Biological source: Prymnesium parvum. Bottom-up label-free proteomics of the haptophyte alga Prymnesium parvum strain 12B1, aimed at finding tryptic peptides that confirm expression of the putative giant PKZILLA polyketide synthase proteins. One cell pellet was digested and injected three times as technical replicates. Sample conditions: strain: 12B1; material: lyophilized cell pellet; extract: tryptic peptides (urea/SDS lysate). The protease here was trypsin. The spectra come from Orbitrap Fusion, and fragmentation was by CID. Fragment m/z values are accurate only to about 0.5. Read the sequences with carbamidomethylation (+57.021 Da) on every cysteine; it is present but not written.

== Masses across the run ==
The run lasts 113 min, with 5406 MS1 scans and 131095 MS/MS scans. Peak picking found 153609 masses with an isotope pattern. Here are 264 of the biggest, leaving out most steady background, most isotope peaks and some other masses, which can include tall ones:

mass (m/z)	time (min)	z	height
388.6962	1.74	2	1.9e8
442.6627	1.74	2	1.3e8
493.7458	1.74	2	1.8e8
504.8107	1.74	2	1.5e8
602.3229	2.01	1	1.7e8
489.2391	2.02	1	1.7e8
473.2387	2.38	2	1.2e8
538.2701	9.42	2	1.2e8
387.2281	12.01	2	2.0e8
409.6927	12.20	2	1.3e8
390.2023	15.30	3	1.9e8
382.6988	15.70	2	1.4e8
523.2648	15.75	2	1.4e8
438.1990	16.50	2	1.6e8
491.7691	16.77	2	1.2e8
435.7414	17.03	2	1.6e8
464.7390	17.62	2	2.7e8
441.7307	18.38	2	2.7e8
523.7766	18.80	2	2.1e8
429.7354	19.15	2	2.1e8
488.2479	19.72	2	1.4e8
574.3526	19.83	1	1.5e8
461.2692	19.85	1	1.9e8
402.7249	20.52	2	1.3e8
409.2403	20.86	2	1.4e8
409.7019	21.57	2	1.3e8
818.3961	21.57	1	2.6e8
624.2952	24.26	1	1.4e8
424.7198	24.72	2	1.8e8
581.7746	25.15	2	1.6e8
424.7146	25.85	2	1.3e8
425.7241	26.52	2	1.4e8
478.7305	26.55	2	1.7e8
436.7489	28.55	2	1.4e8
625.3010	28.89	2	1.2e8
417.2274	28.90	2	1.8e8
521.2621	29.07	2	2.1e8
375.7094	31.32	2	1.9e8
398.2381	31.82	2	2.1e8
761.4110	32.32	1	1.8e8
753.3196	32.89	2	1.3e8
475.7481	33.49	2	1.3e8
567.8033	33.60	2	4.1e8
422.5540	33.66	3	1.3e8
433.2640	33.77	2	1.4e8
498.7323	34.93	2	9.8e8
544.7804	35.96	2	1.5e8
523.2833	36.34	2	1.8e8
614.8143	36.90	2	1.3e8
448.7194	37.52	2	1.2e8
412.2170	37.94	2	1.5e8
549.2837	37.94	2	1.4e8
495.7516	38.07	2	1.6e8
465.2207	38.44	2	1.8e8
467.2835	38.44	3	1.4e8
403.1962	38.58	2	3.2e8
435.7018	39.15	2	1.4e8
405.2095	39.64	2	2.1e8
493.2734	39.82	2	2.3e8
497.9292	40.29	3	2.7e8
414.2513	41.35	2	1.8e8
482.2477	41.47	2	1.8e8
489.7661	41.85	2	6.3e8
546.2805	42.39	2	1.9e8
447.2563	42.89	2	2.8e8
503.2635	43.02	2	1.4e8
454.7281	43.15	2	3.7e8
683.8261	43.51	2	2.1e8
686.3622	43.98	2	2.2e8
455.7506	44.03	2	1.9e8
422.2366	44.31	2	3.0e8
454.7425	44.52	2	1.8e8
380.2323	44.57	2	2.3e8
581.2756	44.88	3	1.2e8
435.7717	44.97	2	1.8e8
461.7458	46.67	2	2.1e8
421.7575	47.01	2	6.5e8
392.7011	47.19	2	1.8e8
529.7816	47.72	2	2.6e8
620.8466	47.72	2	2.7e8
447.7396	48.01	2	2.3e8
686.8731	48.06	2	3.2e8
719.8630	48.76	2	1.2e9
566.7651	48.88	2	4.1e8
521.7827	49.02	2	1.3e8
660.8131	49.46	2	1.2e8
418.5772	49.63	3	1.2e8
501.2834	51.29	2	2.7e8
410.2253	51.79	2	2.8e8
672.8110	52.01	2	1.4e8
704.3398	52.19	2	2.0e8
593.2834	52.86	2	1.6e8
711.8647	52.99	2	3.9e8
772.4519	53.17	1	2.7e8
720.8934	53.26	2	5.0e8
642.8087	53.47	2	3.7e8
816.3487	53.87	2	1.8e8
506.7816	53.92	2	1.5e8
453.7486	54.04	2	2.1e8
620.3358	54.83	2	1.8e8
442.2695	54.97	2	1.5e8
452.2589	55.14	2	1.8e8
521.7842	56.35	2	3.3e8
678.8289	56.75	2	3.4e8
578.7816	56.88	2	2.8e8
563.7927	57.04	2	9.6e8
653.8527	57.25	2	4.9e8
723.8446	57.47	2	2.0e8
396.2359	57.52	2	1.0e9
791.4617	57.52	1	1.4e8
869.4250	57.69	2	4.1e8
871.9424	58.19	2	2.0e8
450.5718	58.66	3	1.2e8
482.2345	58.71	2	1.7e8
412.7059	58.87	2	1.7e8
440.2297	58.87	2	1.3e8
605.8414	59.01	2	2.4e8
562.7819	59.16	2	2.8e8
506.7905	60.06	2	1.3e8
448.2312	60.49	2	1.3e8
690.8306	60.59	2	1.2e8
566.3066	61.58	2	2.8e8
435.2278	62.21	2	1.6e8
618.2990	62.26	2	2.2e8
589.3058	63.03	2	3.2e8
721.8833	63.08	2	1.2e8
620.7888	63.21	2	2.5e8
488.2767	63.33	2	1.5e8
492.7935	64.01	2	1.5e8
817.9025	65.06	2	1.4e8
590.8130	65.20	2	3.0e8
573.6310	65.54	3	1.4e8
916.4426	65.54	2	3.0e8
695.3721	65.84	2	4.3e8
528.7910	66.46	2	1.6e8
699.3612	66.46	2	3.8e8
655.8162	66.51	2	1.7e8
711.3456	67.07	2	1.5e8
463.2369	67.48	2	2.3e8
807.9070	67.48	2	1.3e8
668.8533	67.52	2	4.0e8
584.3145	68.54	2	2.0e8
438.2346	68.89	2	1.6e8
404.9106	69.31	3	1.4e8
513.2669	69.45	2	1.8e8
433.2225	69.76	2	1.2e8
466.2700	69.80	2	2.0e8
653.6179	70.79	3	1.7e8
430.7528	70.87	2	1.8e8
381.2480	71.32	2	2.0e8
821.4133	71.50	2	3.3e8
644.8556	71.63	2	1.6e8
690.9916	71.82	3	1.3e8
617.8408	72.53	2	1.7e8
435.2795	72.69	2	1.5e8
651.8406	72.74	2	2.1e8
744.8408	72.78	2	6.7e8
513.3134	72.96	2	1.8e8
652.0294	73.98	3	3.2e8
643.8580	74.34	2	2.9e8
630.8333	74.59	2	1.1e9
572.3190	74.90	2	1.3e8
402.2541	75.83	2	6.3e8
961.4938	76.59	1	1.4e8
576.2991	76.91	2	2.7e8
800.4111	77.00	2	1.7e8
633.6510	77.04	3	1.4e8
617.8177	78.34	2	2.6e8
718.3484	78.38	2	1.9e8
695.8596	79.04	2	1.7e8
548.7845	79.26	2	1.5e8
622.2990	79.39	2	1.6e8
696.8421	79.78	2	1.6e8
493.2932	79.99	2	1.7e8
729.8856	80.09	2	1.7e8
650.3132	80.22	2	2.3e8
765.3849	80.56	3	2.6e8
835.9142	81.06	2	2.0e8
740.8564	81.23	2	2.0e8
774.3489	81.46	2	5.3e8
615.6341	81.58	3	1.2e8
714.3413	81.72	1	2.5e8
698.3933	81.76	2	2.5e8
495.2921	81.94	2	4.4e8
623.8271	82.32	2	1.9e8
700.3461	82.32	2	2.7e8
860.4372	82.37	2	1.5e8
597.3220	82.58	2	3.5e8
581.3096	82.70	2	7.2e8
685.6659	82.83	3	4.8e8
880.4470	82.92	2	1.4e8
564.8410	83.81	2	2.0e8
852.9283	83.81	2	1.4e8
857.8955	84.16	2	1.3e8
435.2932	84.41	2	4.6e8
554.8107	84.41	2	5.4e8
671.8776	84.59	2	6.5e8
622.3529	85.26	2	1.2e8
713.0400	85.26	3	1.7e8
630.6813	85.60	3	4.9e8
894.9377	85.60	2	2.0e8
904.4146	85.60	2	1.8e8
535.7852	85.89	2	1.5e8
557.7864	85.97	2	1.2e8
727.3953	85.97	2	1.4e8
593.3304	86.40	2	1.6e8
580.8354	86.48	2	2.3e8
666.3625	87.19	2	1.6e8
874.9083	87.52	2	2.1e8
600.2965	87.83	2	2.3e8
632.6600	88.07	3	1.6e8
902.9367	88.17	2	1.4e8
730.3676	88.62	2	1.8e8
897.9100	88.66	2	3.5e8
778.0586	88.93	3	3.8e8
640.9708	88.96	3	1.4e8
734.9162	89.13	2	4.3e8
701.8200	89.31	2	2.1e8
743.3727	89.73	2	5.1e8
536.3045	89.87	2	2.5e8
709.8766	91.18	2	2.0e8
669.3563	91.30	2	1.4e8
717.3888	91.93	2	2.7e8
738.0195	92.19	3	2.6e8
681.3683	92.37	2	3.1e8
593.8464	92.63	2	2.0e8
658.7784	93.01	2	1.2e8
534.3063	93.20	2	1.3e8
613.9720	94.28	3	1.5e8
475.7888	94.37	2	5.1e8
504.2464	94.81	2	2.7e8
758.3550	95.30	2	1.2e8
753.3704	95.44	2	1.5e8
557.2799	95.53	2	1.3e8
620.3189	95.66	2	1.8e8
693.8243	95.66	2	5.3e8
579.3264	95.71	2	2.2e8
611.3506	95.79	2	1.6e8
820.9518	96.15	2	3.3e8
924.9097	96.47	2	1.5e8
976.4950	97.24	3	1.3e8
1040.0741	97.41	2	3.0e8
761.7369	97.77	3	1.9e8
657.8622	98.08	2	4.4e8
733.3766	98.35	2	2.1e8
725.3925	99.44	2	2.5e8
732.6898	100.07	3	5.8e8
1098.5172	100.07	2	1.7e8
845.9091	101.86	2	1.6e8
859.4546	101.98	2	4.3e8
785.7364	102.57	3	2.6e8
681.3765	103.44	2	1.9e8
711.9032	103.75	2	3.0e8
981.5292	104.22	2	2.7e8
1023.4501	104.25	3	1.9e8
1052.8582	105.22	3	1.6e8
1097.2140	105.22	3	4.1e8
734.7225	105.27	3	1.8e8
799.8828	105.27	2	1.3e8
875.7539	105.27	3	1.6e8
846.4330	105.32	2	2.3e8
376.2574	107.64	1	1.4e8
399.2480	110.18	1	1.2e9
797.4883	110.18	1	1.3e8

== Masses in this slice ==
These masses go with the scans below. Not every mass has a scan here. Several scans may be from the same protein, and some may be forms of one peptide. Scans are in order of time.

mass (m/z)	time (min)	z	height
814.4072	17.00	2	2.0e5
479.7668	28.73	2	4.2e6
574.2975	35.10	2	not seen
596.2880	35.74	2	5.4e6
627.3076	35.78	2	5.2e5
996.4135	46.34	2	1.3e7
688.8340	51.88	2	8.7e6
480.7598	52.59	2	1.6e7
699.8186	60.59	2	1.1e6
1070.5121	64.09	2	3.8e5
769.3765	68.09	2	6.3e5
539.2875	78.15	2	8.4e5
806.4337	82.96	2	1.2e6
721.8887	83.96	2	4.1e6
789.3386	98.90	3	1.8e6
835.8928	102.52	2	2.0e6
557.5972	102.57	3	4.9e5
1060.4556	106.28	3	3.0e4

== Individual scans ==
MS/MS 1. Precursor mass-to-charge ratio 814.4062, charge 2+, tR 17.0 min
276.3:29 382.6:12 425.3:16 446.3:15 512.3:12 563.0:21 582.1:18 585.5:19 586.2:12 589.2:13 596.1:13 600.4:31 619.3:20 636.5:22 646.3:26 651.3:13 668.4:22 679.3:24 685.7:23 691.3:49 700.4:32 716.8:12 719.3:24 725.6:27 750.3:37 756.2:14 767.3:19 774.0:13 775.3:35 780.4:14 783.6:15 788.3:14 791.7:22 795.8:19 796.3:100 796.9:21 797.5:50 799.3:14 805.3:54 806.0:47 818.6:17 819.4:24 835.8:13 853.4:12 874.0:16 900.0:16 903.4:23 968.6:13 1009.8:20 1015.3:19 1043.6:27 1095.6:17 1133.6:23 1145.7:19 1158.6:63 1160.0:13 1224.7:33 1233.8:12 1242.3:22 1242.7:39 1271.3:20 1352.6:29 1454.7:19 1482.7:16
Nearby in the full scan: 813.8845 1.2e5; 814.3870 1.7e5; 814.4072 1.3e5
Possible peptides: {"ASLNPNKQEGTGANAR": 0.90}
From: Uncharacterized protein (AB1Y20_001042, A0AB34KC74)
Assigned peaks: 589.2 y(6), 646.3 y(7), 725.6 b(7), 775.3 y(8), 805.3 parent-H2O(2+), 853.4 b(8), 903.4 y(9), 1145.7 y(11), 1242.7 y(12)

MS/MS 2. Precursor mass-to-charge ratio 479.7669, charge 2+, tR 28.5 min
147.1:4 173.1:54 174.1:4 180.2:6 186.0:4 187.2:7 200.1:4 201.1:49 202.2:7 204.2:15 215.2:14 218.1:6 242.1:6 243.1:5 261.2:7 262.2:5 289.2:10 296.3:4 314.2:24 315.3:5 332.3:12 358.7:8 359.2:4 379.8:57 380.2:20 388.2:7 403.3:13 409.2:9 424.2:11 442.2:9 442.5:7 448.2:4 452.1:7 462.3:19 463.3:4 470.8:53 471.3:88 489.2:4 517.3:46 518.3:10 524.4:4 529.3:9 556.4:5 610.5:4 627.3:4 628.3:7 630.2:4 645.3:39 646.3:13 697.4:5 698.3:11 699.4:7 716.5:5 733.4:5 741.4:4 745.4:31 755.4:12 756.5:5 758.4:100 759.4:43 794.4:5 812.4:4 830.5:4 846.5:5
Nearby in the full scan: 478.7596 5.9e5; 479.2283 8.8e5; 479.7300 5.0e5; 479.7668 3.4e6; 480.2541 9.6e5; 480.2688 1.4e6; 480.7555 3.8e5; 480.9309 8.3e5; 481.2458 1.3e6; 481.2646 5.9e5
Possible peptides: {"SILQNAQGK": 0.99}
From: Importin N-terminal domain-containing protein (AB1Y20_006547, A0AB34J0Z6)
Assigned peaks: 147.1 y(1), 173.1 a(2), 187.2 y(2)-NH3, 201.1 b(2), 204.2 y(2), 296.3 b(3)-H2O, 314.2 b(3) or y(3)-H2O, 332.3 y(3), 379.8 y(7)(2+), 403.3 y(4), 424.2 b(4)-H2O, 442.2 b(4), 470.8 parent-H2O(2+), 517.3 y(5), 518.3 y(5) M+1, 556.4 b(5), 627.3 b(6), 628.3 y(6)-NH3, 645.3 y(6), 646.3 y(6) M+1, 741.4 y(7)-NH3, 755.4 b(7), 756.5 b(7) M+1, 758.4 y(7), 759.4 y(7) M+1, 794.4 b(8)-H2O, 812.4 b(8)

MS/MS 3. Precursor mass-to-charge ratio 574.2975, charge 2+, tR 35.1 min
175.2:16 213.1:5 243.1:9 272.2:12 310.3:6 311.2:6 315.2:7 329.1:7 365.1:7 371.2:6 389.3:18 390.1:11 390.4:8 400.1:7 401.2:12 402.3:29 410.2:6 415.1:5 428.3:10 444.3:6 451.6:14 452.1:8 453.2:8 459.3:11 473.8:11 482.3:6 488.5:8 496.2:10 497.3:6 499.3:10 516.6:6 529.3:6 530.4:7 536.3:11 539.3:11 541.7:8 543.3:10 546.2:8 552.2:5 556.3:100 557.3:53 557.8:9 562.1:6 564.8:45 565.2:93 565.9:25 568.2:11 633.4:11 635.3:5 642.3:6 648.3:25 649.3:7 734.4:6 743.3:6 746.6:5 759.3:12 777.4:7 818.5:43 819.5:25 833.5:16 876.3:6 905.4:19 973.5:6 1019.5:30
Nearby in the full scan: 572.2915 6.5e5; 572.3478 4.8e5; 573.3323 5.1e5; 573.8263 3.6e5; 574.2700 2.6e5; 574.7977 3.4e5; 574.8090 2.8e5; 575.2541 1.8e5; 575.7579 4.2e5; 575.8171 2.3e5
Possible peptides: {"KGESIEDTIR": 0.99}
From: aspartate carbamoyltransferase (AB1Y20_010463, A0AB34ISB7)
Assigned peaks: 175.2 y(1), 315.2 b(3), 371.2 y(3)-H2O, 389.3 y(3), 402.3 b(4), 565.2 parent-H2O(2+), 633.4 y(5), 746.6 y(6), 759.3 b(7), 833.5 y(7), 973.5 b(9), 1019.5 y(9)

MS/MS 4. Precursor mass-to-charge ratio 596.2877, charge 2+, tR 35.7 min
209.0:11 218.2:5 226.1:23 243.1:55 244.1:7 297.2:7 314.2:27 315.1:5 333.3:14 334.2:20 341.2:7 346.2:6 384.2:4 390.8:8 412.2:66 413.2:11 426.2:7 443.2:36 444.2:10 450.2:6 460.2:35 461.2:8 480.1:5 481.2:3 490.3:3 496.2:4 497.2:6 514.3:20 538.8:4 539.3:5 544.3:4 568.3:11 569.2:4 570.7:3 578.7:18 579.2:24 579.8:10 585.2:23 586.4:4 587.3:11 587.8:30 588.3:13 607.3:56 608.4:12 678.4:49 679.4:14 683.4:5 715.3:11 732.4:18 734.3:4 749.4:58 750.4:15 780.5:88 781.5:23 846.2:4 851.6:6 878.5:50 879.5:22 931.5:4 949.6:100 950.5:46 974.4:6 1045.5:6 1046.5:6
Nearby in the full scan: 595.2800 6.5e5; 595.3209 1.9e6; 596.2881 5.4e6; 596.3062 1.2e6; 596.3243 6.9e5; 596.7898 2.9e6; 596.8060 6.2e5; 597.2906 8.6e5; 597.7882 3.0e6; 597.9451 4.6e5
Possible peptides: {"NQAEAAFNQAK": 0.99}
From: Importin N-terminal domain-containing protein (AB1Y20_006547, A0AB34J0Z6)
Assigned peaks: 218.2 y(2), 226.1 b(2)-NH3, 243.1 b(2), 297.2 b(3)-NH3, 314.2 b(3), 346.2 y(3), 426.2 b(4)-NH3, 443.2 b(4), 444.2 b(4) M+1, 460.2 y(4), 461.2 y(4) M+1, 496.2 b(5)-H2O, 497.2 b(5)-NH3, 514.3 b(5), 539.3 y(10)(2+), 568.3 b(6)-NH3, 569.2 b(6)-NH3 M+1, 585.2 b(6), 587.3 parent-H2O(2+), 607.3 y(5), 608.4 y(5) M+1, 678.4 y(6), 679.4 y(6) M+1, 715.3 b(7)-NH3, 732.4 b(7), 749.4 y(7), 750.4 y(7) M+1, 878.5 y(8), 879.5 y(8) M+1, 931.5 y(9)-H2O, 949.6 y(9), 950.5 y(9) M+1, 974.4 b(9), 1045.5 b(10)

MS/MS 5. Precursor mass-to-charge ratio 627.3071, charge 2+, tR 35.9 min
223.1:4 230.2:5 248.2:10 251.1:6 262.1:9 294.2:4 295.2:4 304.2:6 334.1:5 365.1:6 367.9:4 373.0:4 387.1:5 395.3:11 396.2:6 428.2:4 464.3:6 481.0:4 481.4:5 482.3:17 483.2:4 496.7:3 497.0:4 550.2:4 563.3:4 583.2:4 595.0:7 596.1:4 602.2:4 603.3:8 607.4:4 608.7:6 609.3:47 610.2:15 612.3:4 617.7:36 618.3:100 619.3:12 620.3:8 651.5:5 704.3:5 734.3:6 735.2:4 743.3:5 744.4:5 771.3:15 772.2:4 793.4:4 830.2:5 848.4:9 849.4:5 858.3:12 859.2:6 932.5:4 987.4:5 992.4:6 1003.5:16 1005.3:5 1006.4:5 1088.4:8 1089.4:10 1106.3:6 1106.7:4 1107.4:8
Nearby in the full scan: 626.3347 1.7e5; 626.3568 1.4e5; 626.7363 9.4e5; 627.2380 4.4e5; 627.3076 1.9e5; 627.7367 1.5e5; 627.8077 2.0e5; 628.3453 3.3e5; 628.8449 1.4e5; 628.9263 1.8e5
Possible peptides: {"HLADLTPEDSR": 0.98}
From: CRAL-TRIO domain-containing protein (AB1Y20_020059, A0AB34JXN5)
Assigned peaks: 223.1 a(2), 251.1 b(2), 262.1 y(2), 294.2 a(3), 304.2 b(3)-H2O, 550.2 b(5), 603.3 y(5), 618.3 parent-H2O(2+), 651.5 b(6), 704.3 y(6), 932.5 y(8), 992.4 b(9), 1003.5 y(9)

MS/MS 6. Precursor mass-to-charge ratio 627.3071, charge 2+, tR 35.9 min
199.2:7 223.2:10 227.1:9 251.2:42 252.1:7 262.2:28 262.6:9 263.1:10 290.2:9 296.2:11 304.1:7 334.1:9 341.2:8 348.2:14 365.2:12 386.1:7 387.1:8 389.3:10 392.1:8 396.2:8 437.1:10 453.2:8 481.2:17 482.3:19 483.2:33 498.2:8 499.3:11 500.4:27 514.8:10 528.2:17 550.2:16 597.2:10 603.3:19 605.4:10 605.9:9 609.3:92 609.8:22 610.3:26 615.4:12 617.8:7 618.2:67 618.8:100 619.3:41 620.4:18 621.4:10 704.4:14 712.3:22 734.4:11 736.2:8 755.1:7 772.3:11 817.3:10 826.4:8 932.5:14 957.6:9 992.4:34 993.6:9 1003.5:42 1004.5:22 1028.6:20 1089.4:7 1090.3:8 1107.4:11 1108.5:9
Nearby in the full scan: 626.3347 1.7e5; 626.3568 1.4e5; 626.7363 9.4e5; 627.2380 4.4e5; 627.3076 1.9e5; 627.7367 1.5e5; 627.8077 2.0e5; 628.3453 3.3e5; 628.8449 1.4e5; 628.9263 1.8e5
Same precursor as scan 5 and at about the same time. Recurring here: scan 5's b(2), b(9), y(2), y(5), y(6), y(8) and y(9).
Possible peptides: {"HLADLTPEDSR": 0.99}
From: CRAL-TRIO domain-containing protein (AB1Y20_020059, A0AB34JXN5)
Assigned peaks: 223.2 a(2), 251.2 b(2), 262.2 y(2), 304.1 b(3)-H2O, 437.1 b(4), 603.3 y(5), 618.8 parent-H2O(2+), 704.4 y(6), 817.3 y(7), 932.5 y(8), 992.4 b(9), 993.6 b(9) M+1, 1003.5 y(9), 1004.5 y(9) M+1

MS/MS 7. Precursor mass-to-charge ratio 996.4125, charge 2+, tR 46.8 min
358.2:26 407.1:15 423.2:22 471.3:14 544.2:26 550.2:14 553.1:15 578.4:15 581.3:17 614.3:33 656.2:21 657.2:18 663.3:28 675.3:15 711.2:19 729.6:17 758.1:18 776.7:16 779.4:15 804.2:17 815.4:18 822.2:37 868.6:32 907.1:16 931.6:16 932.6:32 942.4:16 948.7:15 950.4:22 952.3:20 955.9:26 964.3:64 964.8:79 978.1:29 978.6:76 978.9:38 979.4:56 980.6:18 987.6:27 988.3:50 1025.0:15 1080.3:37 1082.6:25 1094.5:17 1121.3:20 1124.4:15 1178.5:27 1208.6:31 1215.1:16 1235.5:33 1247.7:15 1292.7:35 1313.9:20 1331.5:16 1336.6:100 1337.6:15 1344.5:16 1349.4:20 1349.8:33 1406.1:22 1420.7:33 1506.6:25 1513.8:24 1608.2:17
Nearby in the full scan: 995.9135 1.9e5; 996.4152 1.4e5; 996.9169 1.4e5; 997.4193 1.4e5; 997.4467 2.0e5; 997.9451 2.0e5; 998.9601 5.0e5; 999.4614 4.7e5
Possible peptides: no reliable match

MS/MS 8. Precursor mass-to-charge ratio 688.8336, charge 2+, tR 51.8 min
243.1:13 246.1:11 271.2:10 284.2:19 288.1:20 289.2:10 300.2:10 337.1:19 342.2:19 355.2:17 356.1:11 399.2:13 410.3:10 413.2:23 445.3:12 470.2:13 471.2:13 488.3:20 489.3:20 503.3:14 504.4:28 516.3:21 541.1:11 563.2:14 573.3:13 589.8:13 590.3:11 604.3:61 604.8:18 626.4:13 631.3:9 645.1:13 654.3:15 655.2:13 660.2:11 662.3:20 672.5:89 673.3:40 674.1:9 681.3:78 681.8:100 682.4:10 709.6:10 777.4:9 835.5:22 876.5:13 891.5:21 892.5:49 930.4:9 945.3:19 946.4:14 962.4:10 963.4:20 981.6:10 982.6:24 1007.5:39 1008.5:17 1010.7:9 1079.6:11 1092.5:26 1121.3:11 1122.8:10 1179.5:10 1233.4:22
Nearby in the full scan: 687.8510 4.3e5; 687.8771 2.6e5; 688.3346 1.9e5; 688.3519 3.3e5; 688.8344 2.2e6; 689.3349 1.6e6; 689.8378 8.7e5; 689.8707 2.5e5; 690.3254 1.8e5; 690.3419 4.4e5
Possible peptides: no reliable match

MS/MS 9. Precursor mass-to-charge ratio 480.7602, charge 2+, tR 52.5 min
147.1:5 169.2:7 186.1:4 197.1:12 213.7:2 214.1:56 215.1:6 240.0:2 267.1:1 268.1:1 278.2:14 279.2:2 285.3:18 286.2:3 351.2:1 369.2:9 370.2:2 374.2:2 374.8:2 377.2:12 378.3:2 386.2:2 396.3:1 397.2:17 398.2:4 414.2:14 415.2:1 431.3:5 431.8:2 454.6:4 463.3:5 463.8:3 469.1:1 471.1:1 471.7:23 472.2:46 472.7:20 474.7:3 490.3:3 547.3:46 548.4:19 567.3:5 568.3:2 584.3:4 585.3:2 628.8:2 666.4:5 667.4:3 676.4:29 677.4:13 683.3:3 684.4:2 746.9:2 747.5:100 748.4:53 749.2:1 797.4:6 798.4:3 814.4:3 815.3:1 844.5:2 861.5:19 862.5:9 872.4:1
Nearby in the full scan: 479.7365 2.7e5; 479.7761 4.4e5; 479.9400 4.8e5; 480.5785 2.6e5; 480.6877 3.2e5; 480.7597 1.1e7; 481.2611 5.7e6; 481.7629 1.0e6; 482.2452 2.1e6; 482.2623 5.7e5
Possible peptides: {"VNAEGLVMK": 0.99}
From: Uncharacterized protein (AB1Y20_001221, A0AB34KBX8)
Assigned peaks: 147.1 y(1), 186.1 a(2), 197.1 b(2)-NH3, 214.1 b(2), 278.2 y(2), 285.3 b(3), 377.2 y(3), 378.3 y(3) M+1, 397.2 b(4)-NH3, 398.2 b(4)-NH3 M+1, 414.2 b(4), 415.2 b(4) M+1, 431.3 y(8)(2+), 472.2 parent-H2O(2+), 490.3 y(4), 547.3 y(5), 548.4 y(5) M+1, 567.3 b(6)-NH3, 568.3 b(6)-NH3 M+1, 584.3 b(6), 585.3 b(6) M+1, 666.4 b(7)-NH3, 667.4 b(7)-NH3 M+1, 676.4 y(6), 677.4 y(6) M+1, 683.3 b(7), 684.4 b(7) M+1, 747.5 y(7), 748.4 y(7) M+1, 797.4 b(8)-NH3, 798.4 b(8)-NH3 M+1, 814.4 b(8), 815.3 b(8) M+1, 861.5 y(8), 862.5 y(8) M+1

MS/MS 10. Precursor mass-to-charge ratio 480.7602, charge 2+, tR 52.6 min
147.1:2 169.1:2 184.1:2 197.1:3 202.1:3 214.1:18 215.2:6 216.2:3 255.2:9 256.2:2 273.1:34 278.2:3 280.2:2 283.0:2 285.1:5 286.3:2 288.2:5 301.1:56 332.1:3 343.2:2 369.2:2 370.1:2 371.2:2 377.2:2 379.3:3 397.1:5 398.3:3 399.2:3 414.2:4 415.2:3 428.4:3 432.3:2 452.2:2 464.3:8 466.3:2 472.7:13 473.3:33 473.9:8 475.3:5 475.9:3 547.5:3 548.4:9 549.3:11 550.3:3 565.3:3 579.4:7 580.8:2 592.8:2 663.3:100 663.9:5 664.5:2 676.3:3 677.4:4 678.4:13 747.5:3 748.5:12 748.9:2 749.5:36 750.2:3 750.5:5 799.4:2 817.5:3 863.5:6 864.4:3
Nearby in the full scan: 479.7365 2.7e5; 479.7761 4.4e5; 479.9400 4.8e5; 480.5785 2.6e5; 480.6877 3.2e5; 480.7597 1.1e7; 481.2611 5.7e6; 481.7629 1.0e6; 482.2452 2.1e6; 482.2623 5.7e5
Same precursor as scan 9 and at about the same time. Shared peaks include that scan's b(2), b(3), b(4), y(1), y(2), y(3), y(6) and y(7).
Possible peptides: {"VNAEGLVMK": 0.90}
From: Uncharacterized protein (AB1Y20_001221, A0AB34KBX8)
Assigned peaks: 147.1 y(1), 197.1 b(2)-NH3, 214.1 b(2), 278.2 y(2), 285.1 b(3), 377.2 y(3), 397.1 b(4)-NH3, 414.2 b(4), 472.7 parent-NH3(2+), 473.3 y(4)-NH3, 676.3 y(6), 747.5 y(7)

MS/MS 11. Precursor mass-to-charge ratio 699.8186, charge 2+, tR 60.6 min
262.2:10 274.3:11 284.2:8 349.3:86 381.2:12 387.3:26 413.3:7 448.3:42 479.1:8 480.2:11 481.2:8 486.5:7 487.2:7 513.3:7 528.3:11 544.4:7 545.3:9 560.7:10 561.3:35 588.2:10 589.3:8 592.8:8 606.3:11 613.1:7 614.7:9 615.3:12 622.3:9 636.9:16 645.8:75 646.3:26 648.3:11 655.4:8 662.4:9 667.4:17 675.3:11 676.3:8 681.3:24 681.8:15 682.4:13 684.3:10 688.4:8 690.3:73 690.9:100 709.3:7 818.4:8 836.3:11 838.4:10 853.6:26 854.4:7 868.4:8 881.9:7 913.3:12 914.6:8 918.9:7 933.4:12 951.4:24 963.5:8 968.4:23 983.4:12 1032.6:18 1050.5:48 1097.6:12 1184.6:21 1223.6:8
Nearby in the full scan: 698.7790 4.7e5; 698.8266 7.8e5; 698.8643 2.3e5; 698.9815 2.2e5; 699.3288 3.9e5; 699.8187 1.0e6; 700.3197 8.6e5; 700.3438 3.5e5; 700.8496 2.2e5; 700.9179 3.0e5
Possible peptides: {"VDSEDYELVSSR": 0.99}
From: EF-hand domain-containing protein (AB1Y20_013257, A0AB34IL36)
Assigned peaks: 262.2 y(2), 274.3 a(3), 284.2 b(3)-H2O, 349.3 y(3), 413.3 b(4)-H2O, 448.3 y(4), 528.3 b(5)-H2O, 544.4 y(5)-NH3, 561.3 y(5), 592.8 y(10)(2+), 681.3 a(6), 690.3 y(6), 690.9 parent-H2O(2+), 709.3 b(6), 838.4 b(7), 853.6 y(7), 854.4 y(7) M+1, 933.4 b(8)-H2O, 951.4 b(8), 968.4 y(8), 1050.5 b(9), 1097.6 y(9), 1184.6 y(10)

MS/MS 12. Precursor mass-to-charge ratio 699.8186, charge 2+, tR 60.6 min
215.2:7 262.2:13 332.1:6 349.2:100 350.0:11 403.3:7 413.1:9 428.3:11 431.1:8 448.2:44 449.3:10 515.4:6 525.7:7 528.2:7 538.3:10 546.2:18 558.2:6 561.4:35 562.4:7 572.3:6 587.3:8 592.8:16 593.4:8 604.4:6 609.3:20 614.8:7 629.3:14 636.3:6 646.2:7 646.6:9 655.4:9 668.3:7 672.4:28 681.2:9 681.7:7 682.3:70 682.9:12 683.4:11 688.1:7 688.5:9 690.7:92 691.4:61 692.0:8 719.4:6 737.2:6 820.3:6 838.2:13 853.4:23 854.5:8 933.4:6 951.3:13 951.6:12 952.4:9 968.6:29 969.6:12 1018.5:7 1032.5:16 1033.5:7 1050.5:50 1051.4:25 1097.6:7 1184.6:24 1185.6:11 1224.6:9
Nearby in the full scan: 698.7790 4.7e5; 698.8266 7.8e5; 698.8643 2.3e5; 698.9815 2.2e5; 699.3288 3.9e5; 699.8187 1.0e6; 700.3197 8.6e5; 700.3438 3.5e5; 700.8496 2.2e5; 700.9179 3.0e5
Same precursor as scan 11 and at about the same time. Shared peaks include scan 11's y(3), y(4), y(5), y(7), y(8), y(9), y(10) and y(10)(2+).
Possible peptides: {"VDSEDYELVSSR": 0.99}
From: EF-hand domain-containing protein (AB1Y20_013257, A0AB34IL36)
Assigned peaks: 215.2 b(2), 262.2 y(2), 332.1 y(3)-NH3, 349.2 y(3), 350.0 y(3) M+1, 403.3 a(4), 413.1 b(4)-H2O, 431.1 b(4), 448.2 y(4), 449.3 y(4) M+1, 528.2 b(5)-H2O, 546.2 b(5), 561.4 y(5), 562.4 y(5) M+1, 592.8 y(10)(2+), 672.4 y(6)-H2O, 690.7 parent-H2O(2+), 820.3 b(7)-H2O, 838.2 b(7), 853.4 y(7), 854.5 y(7) M+1, 933.4 b(8)-H2O, 951.3 b(8), 968.6 y(8), 969.6 y(8) M+1, 1032.5 b(9)-H2O, 1050.5 b(9), 1051.4 b(9) M+1, 1097.6 y(9), 1184.6 y(10), 1185.6 y(10) M+1, 1224.6 b(11)

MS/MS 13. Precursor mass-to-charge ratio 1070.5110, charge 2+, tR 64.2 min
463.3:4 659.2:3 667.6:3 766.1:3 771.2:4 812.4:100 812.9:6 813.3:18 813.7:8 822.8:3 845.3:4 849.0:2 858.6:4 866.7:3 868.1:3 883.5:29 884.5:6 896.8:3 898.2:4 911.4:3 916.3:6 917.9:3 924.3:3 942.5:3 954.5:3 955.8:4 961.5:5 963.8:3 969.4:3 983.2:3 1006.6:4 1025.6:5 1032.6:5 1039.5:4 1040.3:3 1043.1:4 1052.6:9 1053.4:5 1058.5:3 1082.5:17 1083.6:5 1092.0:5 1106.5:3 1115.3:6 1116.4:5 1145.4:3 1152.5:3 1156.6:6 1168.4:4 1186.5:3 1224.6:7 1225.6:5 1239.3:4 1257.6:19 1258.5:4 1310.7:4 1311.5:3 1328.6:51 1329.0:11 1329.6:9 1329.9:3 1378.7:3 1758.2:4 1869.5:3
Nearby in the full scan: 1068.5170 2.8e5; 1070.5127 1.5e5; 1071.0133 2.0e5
Possible peptides: unknown

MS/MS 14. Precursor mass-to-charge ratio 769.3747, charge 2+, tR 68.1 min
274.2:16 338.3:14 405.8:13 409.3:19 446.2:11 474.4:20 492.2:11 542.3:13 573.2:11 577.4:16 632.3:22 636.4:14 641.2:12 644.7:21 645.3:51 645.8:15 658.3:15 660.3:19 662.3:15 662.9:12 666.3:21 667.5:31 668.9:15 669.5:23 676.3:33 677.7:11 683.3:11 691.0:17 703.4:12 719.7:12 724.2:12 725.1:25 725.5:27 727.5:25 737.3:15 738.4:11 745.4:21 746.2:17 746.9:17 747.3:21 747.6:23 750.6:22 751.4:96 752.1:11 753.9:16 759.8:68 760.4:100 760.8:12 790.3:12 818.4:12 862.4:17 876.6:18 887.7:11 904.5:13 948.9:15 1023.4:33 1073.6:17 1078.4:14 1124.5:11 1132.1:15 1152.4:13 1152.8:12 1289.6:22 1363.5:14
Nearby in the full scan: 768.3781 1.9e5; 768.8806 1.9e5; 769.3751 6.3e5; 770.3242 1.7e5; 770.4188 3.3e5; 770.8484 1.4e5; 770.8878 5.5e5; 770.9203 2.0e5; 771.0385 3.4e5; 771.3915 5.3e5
Possible peptides: {"GVASAEFEASDTVVR": 0.99}
From: Uncharacterized protein (AB1Y20_001042, A0AB34KC74)
Assigned peaks: 274.2 y(2), 474.4 y(4), 662.3 b(7), 676.3 y(6), 747.6 y(7), 760.4 parent-H2O(2+), 862.4 b(9), 876.6 y(8), 1023.4 y(9), 1152.8 y(10), 1363.5 b(14)

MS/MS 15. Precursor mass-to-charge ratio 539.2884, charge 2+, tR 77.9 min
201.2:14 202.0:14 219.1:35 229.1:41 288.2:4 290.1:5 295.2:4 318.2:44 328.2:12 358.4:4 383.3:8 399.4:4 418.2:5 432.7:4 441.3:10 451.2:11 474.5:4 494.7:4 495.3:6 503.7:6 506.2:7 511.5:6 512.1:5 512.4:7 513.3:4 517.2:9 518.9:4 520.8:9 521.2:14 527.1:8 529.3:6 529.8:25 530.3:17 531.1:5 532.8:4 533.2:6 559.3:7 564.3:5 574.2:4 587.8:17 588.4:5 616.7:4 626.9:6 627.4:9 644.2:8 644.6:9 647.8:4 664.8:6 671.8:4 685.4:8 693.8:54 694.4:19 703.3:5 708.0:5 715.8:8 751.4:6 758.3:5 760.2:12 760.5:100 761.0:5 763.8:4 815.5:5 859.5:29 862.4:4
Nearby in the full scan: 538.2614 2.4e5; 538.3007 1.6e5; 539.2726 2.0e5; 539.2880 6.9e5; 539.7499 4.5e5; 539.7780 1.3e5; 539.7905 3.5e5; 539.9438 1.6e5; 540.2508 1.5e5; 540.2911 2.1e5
Possible peptides: {"AM[Oxidation]VPVLFER": 0.95}
From: Importin N-terminal domain-containing protein (AB1Y20_006547, A0AB34J0Z6)
Assigned peaks: 201.2 b(2)-H2O, 219.1 b(2), 290.1 a(3), 318.2 b(3), 451.2 y(3), 530.3 parent-H2O(2+), 564.3 y(4), 627.4 b(6), 760.5 y(6), 859.5 y(7)

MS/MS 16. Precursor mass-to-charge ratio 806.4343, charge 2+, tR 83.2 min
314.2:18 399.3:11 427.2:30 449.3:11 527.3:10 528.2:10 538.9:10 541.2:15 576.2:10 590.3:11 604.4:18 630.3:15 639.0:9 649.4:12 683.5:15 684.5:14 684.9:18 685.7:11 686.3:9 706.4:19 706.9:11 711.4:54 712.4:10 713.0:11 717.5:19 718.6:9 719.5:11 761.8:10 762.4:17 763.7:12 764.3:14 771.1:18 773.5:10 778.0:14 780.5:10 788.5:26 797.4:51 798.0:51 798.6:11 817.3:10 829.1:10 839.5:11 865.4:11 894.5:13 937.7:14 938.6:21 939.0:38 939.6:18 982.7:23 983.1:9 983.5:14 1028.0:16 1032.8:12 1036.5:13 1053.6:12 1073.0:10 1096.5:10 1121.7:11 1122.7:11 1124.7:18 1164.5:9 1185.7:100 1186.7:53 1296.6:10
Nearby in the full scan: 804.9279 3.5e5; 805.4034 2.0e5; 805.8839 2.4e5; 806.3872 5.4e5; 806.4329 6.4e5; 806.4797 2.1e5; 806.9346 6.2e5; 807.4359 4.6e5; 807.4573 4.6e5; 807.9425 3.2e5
Possible peptides: unassigned

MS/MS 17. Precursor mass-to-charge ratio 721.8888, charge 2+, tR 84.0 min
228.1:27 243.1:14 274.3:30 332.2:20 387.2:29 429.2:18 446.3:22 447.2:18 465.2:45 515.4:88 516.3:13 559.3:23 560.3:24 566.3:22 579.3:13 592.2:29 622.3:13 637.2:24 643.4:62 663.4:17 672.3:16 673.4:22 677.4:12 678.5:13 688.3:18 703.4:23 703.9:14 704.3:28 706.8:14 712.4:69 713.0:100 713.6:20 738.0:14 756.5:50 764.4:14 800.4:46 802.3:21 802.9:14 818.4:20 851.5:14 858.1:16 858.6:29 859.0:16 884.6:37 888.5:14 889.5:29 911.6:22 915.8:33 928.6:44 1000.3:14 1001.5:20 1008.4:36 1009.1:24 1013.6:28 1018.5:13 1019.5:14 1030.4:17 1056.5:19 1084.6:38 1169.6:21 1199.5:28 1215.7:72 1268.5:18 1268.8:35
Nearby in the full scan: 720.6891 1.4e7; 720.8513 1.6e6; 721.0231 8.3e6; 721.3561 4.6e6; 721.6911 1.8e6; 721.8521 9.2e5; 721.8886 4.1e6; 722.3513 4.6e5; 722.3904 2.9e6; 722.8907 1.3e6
Possible peptides: {"VQMAEQLQQIVR": 0.99}
From: Importin N-terminal domain-containing protein (AB1Y20_006547, A0AB34J0Z6)
Assigned peaks: 228.1 b(2), 274.3 y(2), 387.2 y(3), 515.4 y(4), 516.3 y(4) M+1, 559.3 b(5), 643.4 y(5), 713.0 parent-H2O(2+), 756.5 y(6), 800.4 b(7), 884.6 y(7), 911.6 b(8)-NH3, 928.6 b(8), 1013.6 y(8), 1056.5 b(9), 1084.6 y(9), 1169.6 b(10), 1215.7 y(10), 1268.8 b(11)

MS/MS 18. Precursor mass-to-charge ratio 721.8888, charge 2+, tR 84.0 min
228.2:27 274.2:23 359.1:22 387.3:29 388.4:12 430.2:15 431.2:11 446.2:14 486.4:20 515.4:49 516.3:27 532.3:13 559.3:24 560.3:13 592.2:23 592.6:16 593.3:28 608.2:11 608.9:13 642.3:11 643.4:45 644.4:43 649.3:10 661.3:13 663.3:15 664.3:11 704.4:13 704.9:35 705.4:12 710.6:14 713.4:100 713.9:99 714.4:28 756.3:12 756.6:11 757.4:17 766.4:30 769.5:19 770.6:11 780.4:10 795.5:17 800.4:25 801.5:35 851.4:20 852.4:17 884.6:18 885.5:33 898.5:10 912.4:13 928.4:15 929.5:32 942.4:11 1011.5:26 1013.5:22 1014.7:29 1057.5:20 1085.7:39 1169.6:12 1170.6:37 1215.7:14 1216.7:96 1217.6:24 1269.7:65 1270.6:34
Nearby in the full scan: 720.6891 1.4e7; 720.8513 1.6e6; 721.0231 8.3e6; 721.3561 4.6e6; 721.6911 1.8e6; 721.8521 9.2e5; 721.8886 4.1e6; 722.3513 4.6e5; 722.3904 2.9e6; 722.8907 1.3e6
Same precursor as scan 17 and at about the same time. Recurring here: that scan's y(2), y(3), y(4), y(5), y(6), y(7), y(8) and y(10).
Possible peptides: {"VQMAEQLQQIVR": 0.99}
From: Importin N-terminal domain-containing protein (AB1Y20_006547, A0AB34J0Z6)
Assigned peaks: 228.2 b(2), 274.2 y(2), 359.1 b(3), 387.3 y(3), 430.2 b(4), 515.4 y(4), 559.3 b(5), 643.4 y(5), 713.9 parent-NH3(2+), 756.6 y(6), 800.4 b(7), 884.6 y(7), 928.4 b(8), 1013.5 y(8), 1169.6 b(10), 1215.7 y(10)

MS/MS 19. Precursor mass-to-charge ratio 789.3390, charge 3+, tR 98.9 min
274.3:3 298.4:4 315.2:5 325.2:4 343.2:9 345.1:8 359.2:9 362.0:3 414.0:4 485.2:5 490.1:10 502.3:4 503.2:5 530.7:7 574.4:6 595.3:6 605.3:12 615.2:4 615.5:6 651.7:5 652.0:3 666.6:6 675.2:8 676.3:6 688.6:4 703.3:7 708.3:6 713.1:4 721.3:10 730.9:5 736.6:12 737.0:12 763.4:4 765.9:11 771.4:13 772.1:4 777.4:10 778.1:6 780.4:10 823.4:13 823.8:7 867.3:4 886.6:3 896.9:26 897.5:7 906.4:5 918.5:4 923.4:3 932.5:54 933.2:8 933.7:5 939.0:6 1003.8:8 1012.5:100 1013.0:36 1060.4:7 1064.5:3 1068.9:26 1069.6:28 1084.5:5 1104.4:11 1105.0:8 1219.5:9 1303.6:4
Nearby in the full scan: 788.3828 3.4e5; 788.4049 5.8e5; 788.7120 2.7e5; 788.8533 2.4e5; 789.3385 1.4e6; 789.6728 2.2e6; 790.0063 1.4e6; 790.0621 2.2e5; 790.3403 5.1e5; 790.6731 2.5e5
Possible peptides: {"SAALCAFDDILEHCSADGGSNR": 0.99}
From: Importin N-terminal domain-containing protein (AB1Y20_006547, A0AB34J0Z6)
Assigned peaks: 325.2 b(4)-H2O, 343.2 b(4), 359.2 y(3)-NH3, 485.2 b(5)-H2O, 490.1 y(5), 503.2 b(5), 530.7 y(10)(2+), 574.4 b(6), 595.3 y(11)(2+), 605.3 y(6), 651.7 y(12)(2+), 675.2 y(18)(3+), 703.3 b(7)-H2O, 708.3 y(13)(2+), 721.3 b(7), 736.6 y(20)(3+), 763.4 y(8), 765.9 y(14)(2+), 823.4 y(15)(2+), 896.9 y(16)(2+), 906.4 y(9)-NH3, 932.5 y(17)(2+), 939.0 b(17)(2+), 1012.5 y(18)(2+), 1060.4 y(10), 1064.5 b(10), 1068.9 y(19)(2+), 1104.4 y(20)(2+)

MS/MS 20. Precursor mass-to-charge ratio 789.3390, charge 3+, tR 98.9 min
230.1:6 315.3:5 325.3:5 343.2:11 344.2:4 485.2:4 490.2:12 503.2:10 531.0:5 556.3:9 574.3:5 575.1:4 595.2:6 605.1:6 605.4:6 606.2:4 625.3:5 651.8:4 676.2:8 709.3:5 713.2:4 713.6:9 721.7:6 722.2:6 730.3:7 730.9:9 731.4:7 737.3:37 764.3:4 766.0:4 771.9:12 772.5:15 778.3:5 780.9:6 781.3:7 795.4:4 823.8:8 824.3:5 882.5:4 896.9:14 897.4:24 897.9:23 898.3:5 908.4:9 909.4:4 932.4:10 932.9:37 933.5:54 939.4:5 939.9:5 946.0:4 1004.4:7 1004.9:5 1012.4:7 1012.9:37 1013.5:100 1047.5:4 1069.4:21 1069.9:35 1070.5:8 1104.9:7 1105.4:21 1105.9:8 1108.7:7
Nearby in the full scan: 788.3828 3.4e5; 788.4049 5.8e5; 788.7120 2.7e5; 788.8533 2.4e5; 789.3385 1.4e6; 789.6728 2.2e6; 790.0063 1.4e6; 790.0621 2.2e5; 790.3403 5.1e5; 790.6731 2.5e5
Same precursor as scan 19 and at about the same time. Shared peaks include scan 19's y(6), y(11)(2+), y(12)(2+), y(14)(2+), y(16)(2+), y(17)(2+), y(18)(2+) and y(19)(2+).
Possible peptides: {"SAALCAFDDILEHCSADGGSNR": 0.99}
From: Importin N-terminal domain-containing protein (AB1Y20_006547, A0AB34J0Z6)
Assigned peaks: 230.1 b(3), 325.3 b(4)-H2O, 343.2 b(4), 485.2 b(5)-H2O, 490.2 y(5), 503.2 b(5), 556.3 b(6)-H2O, 574.3 b(6), 595.2 y(11)(2+), 605.1 y(6), 651.8 y(12)(2+), 676.2 y(7), 713.6 b(13)-H2O(2+), 766.0 y(14)(2+), 897.4 y(16)(2+), 932.9 y(17)(2+), 933.5 b(9)-H2O, 1012.9 y(18)(2+), 1069.4 y(19)(2+)

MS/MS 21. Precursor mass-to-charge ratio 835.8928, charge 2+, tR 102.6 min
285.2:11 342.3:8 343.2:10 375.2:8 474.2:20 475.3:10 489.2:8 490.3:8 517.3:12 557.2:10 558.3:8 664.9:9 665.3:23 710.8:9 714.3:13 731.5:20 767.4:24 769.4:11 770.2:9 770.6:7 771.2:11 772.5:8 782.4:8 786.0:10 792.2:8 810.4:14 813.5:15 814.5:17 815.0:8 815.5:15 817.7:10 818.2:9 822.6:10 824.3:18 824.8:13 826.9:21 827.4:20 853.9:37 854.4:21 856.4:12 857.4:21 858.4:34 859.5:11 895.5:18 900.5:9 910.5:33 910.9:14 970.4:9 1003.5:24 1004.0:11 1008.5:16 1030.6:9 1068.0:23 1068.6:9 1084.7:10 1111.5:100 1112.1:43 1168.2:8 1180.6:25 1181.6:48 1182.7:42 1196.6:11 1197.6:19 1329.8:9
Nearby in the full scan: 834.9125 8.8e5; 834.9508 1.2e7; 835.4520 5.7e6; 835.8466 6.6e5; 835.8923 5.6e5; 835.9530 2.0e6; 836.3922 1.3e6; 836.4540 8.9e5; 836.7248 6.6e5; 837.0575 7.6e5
Possible peptides: {"ATACQMLQSYAADLK": 0.90}
From: Importin N-terminal domain-containing protein (AB1Y20_006547, A0AB34J0Z6)
Assigned peaks: 375.2 y(3), 517.3 y(5), 714.3 y(12)(2+), 767.4 y(7), 826.9 parent-H2O(2+), 895.5 y(8), 1008.5 y(9)

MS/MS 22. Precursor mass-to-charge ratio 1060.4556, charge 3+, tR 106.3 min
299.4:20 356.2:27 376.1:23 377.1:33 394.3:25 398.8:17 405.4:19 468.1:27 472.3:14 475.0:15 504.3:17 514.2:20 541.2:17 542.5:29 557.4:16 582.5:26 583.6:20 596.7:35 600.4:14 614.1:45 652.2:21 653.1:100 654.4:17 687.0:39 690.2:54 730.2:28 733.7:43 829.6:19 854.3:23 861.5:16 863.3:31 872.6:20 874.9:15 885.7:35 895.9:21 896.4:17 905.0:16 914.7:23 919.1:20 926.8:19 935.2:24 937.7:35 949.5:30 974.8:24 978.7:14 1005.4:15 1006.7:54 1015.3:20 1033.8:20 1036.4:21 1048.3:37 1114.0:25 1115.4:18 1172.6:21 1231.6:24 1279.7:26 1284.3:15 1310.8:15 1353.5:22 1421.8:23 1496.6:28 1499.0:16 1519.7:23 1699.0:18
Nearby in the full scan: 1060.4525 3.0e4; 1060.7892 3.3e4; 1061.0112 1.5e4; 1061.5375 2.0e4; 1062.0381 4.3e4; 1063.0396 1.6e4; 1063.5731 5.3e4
Possible peptides: none found

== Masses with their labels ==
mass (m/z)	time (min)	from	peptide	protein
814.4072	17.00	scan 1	ASLNPNKQEGTGANAR	Uncharacterized protein (A0AB34KC74)
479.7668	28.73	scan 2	SILQNAQGK	Importin N-terminal domain-containing protein (A0AB34J0Z6)
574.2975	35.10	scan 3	KGESIEDTIR	aspartate carbamoyltransferase (A0AB34ISB7)
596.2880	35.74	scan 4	NQAEAAFNQAK	Importin N-terminal domain-containing protein (A0AB34J0Z6)
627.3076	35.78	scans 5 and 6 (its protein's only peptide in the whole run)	HLADLTPEDSR	CRAL-TRIO domain-containing protein (A0AB34JXN5) (rests on one peptide)
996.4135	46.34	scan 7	unknown	-
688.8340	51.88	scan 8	unknown	-
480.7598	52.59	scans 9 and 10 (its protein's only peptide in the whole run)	VNAEGLVMK	Uncharacterized protein (A0AB34KBX8) (rests on one peptide)
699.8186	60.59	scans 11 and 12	VDSEDYELVSSR	EF-hand domain-containing protein (A0AB34IL36)
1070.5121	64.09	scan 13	unknown	-
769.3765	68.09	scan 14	GVASAEFEASDTVVR	Uncharacterized protein (A0AB34KC74)
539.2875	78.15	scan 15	AM[Oxidation]VPVLFER	Importin N-terminal domain-containing protein (A0AB34J0Z6)
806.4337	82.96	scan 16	unknown	-
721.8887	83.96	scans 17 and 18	VQMAEQLQQIVR	Importin N-terminal domain-containing protein (A0AB34J0Z6)
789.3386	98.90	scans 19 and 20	SAALCAFDDILEHCSADGGSNR	Importin N-terminal domain-containing protein (A0AB34J0Z6)
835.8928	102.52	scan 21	ATACQMLQSYAADLK	Importin N-terminal domain-containing protein (A0AB34J0Z6)
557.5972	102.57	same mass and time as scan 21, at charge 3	ATACQMLQSYAADLK	Importin N-terminal domain-containing protein (A0AB34J0Z6)
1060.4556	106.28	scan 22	unknown	-

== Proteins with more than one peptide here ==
- Scans 1 and 14: 2 peptides of Uncharacterized protein (AB1Y20_001042, A0AB34KC74). These scans cover residues 50-65 and 87-101 of its 138 residues.
- Scans 2, 4, 15, 17, 18, 19, 20 and 21: 6 peptides of Importin N-terminal domain-containing protein (AB1Y20_006547, A0AB34J0Z6). These scans cover residues 235-245, 576-584, 613-624, 753-761, 895-909 and 1107-1128 of its 1326 residues.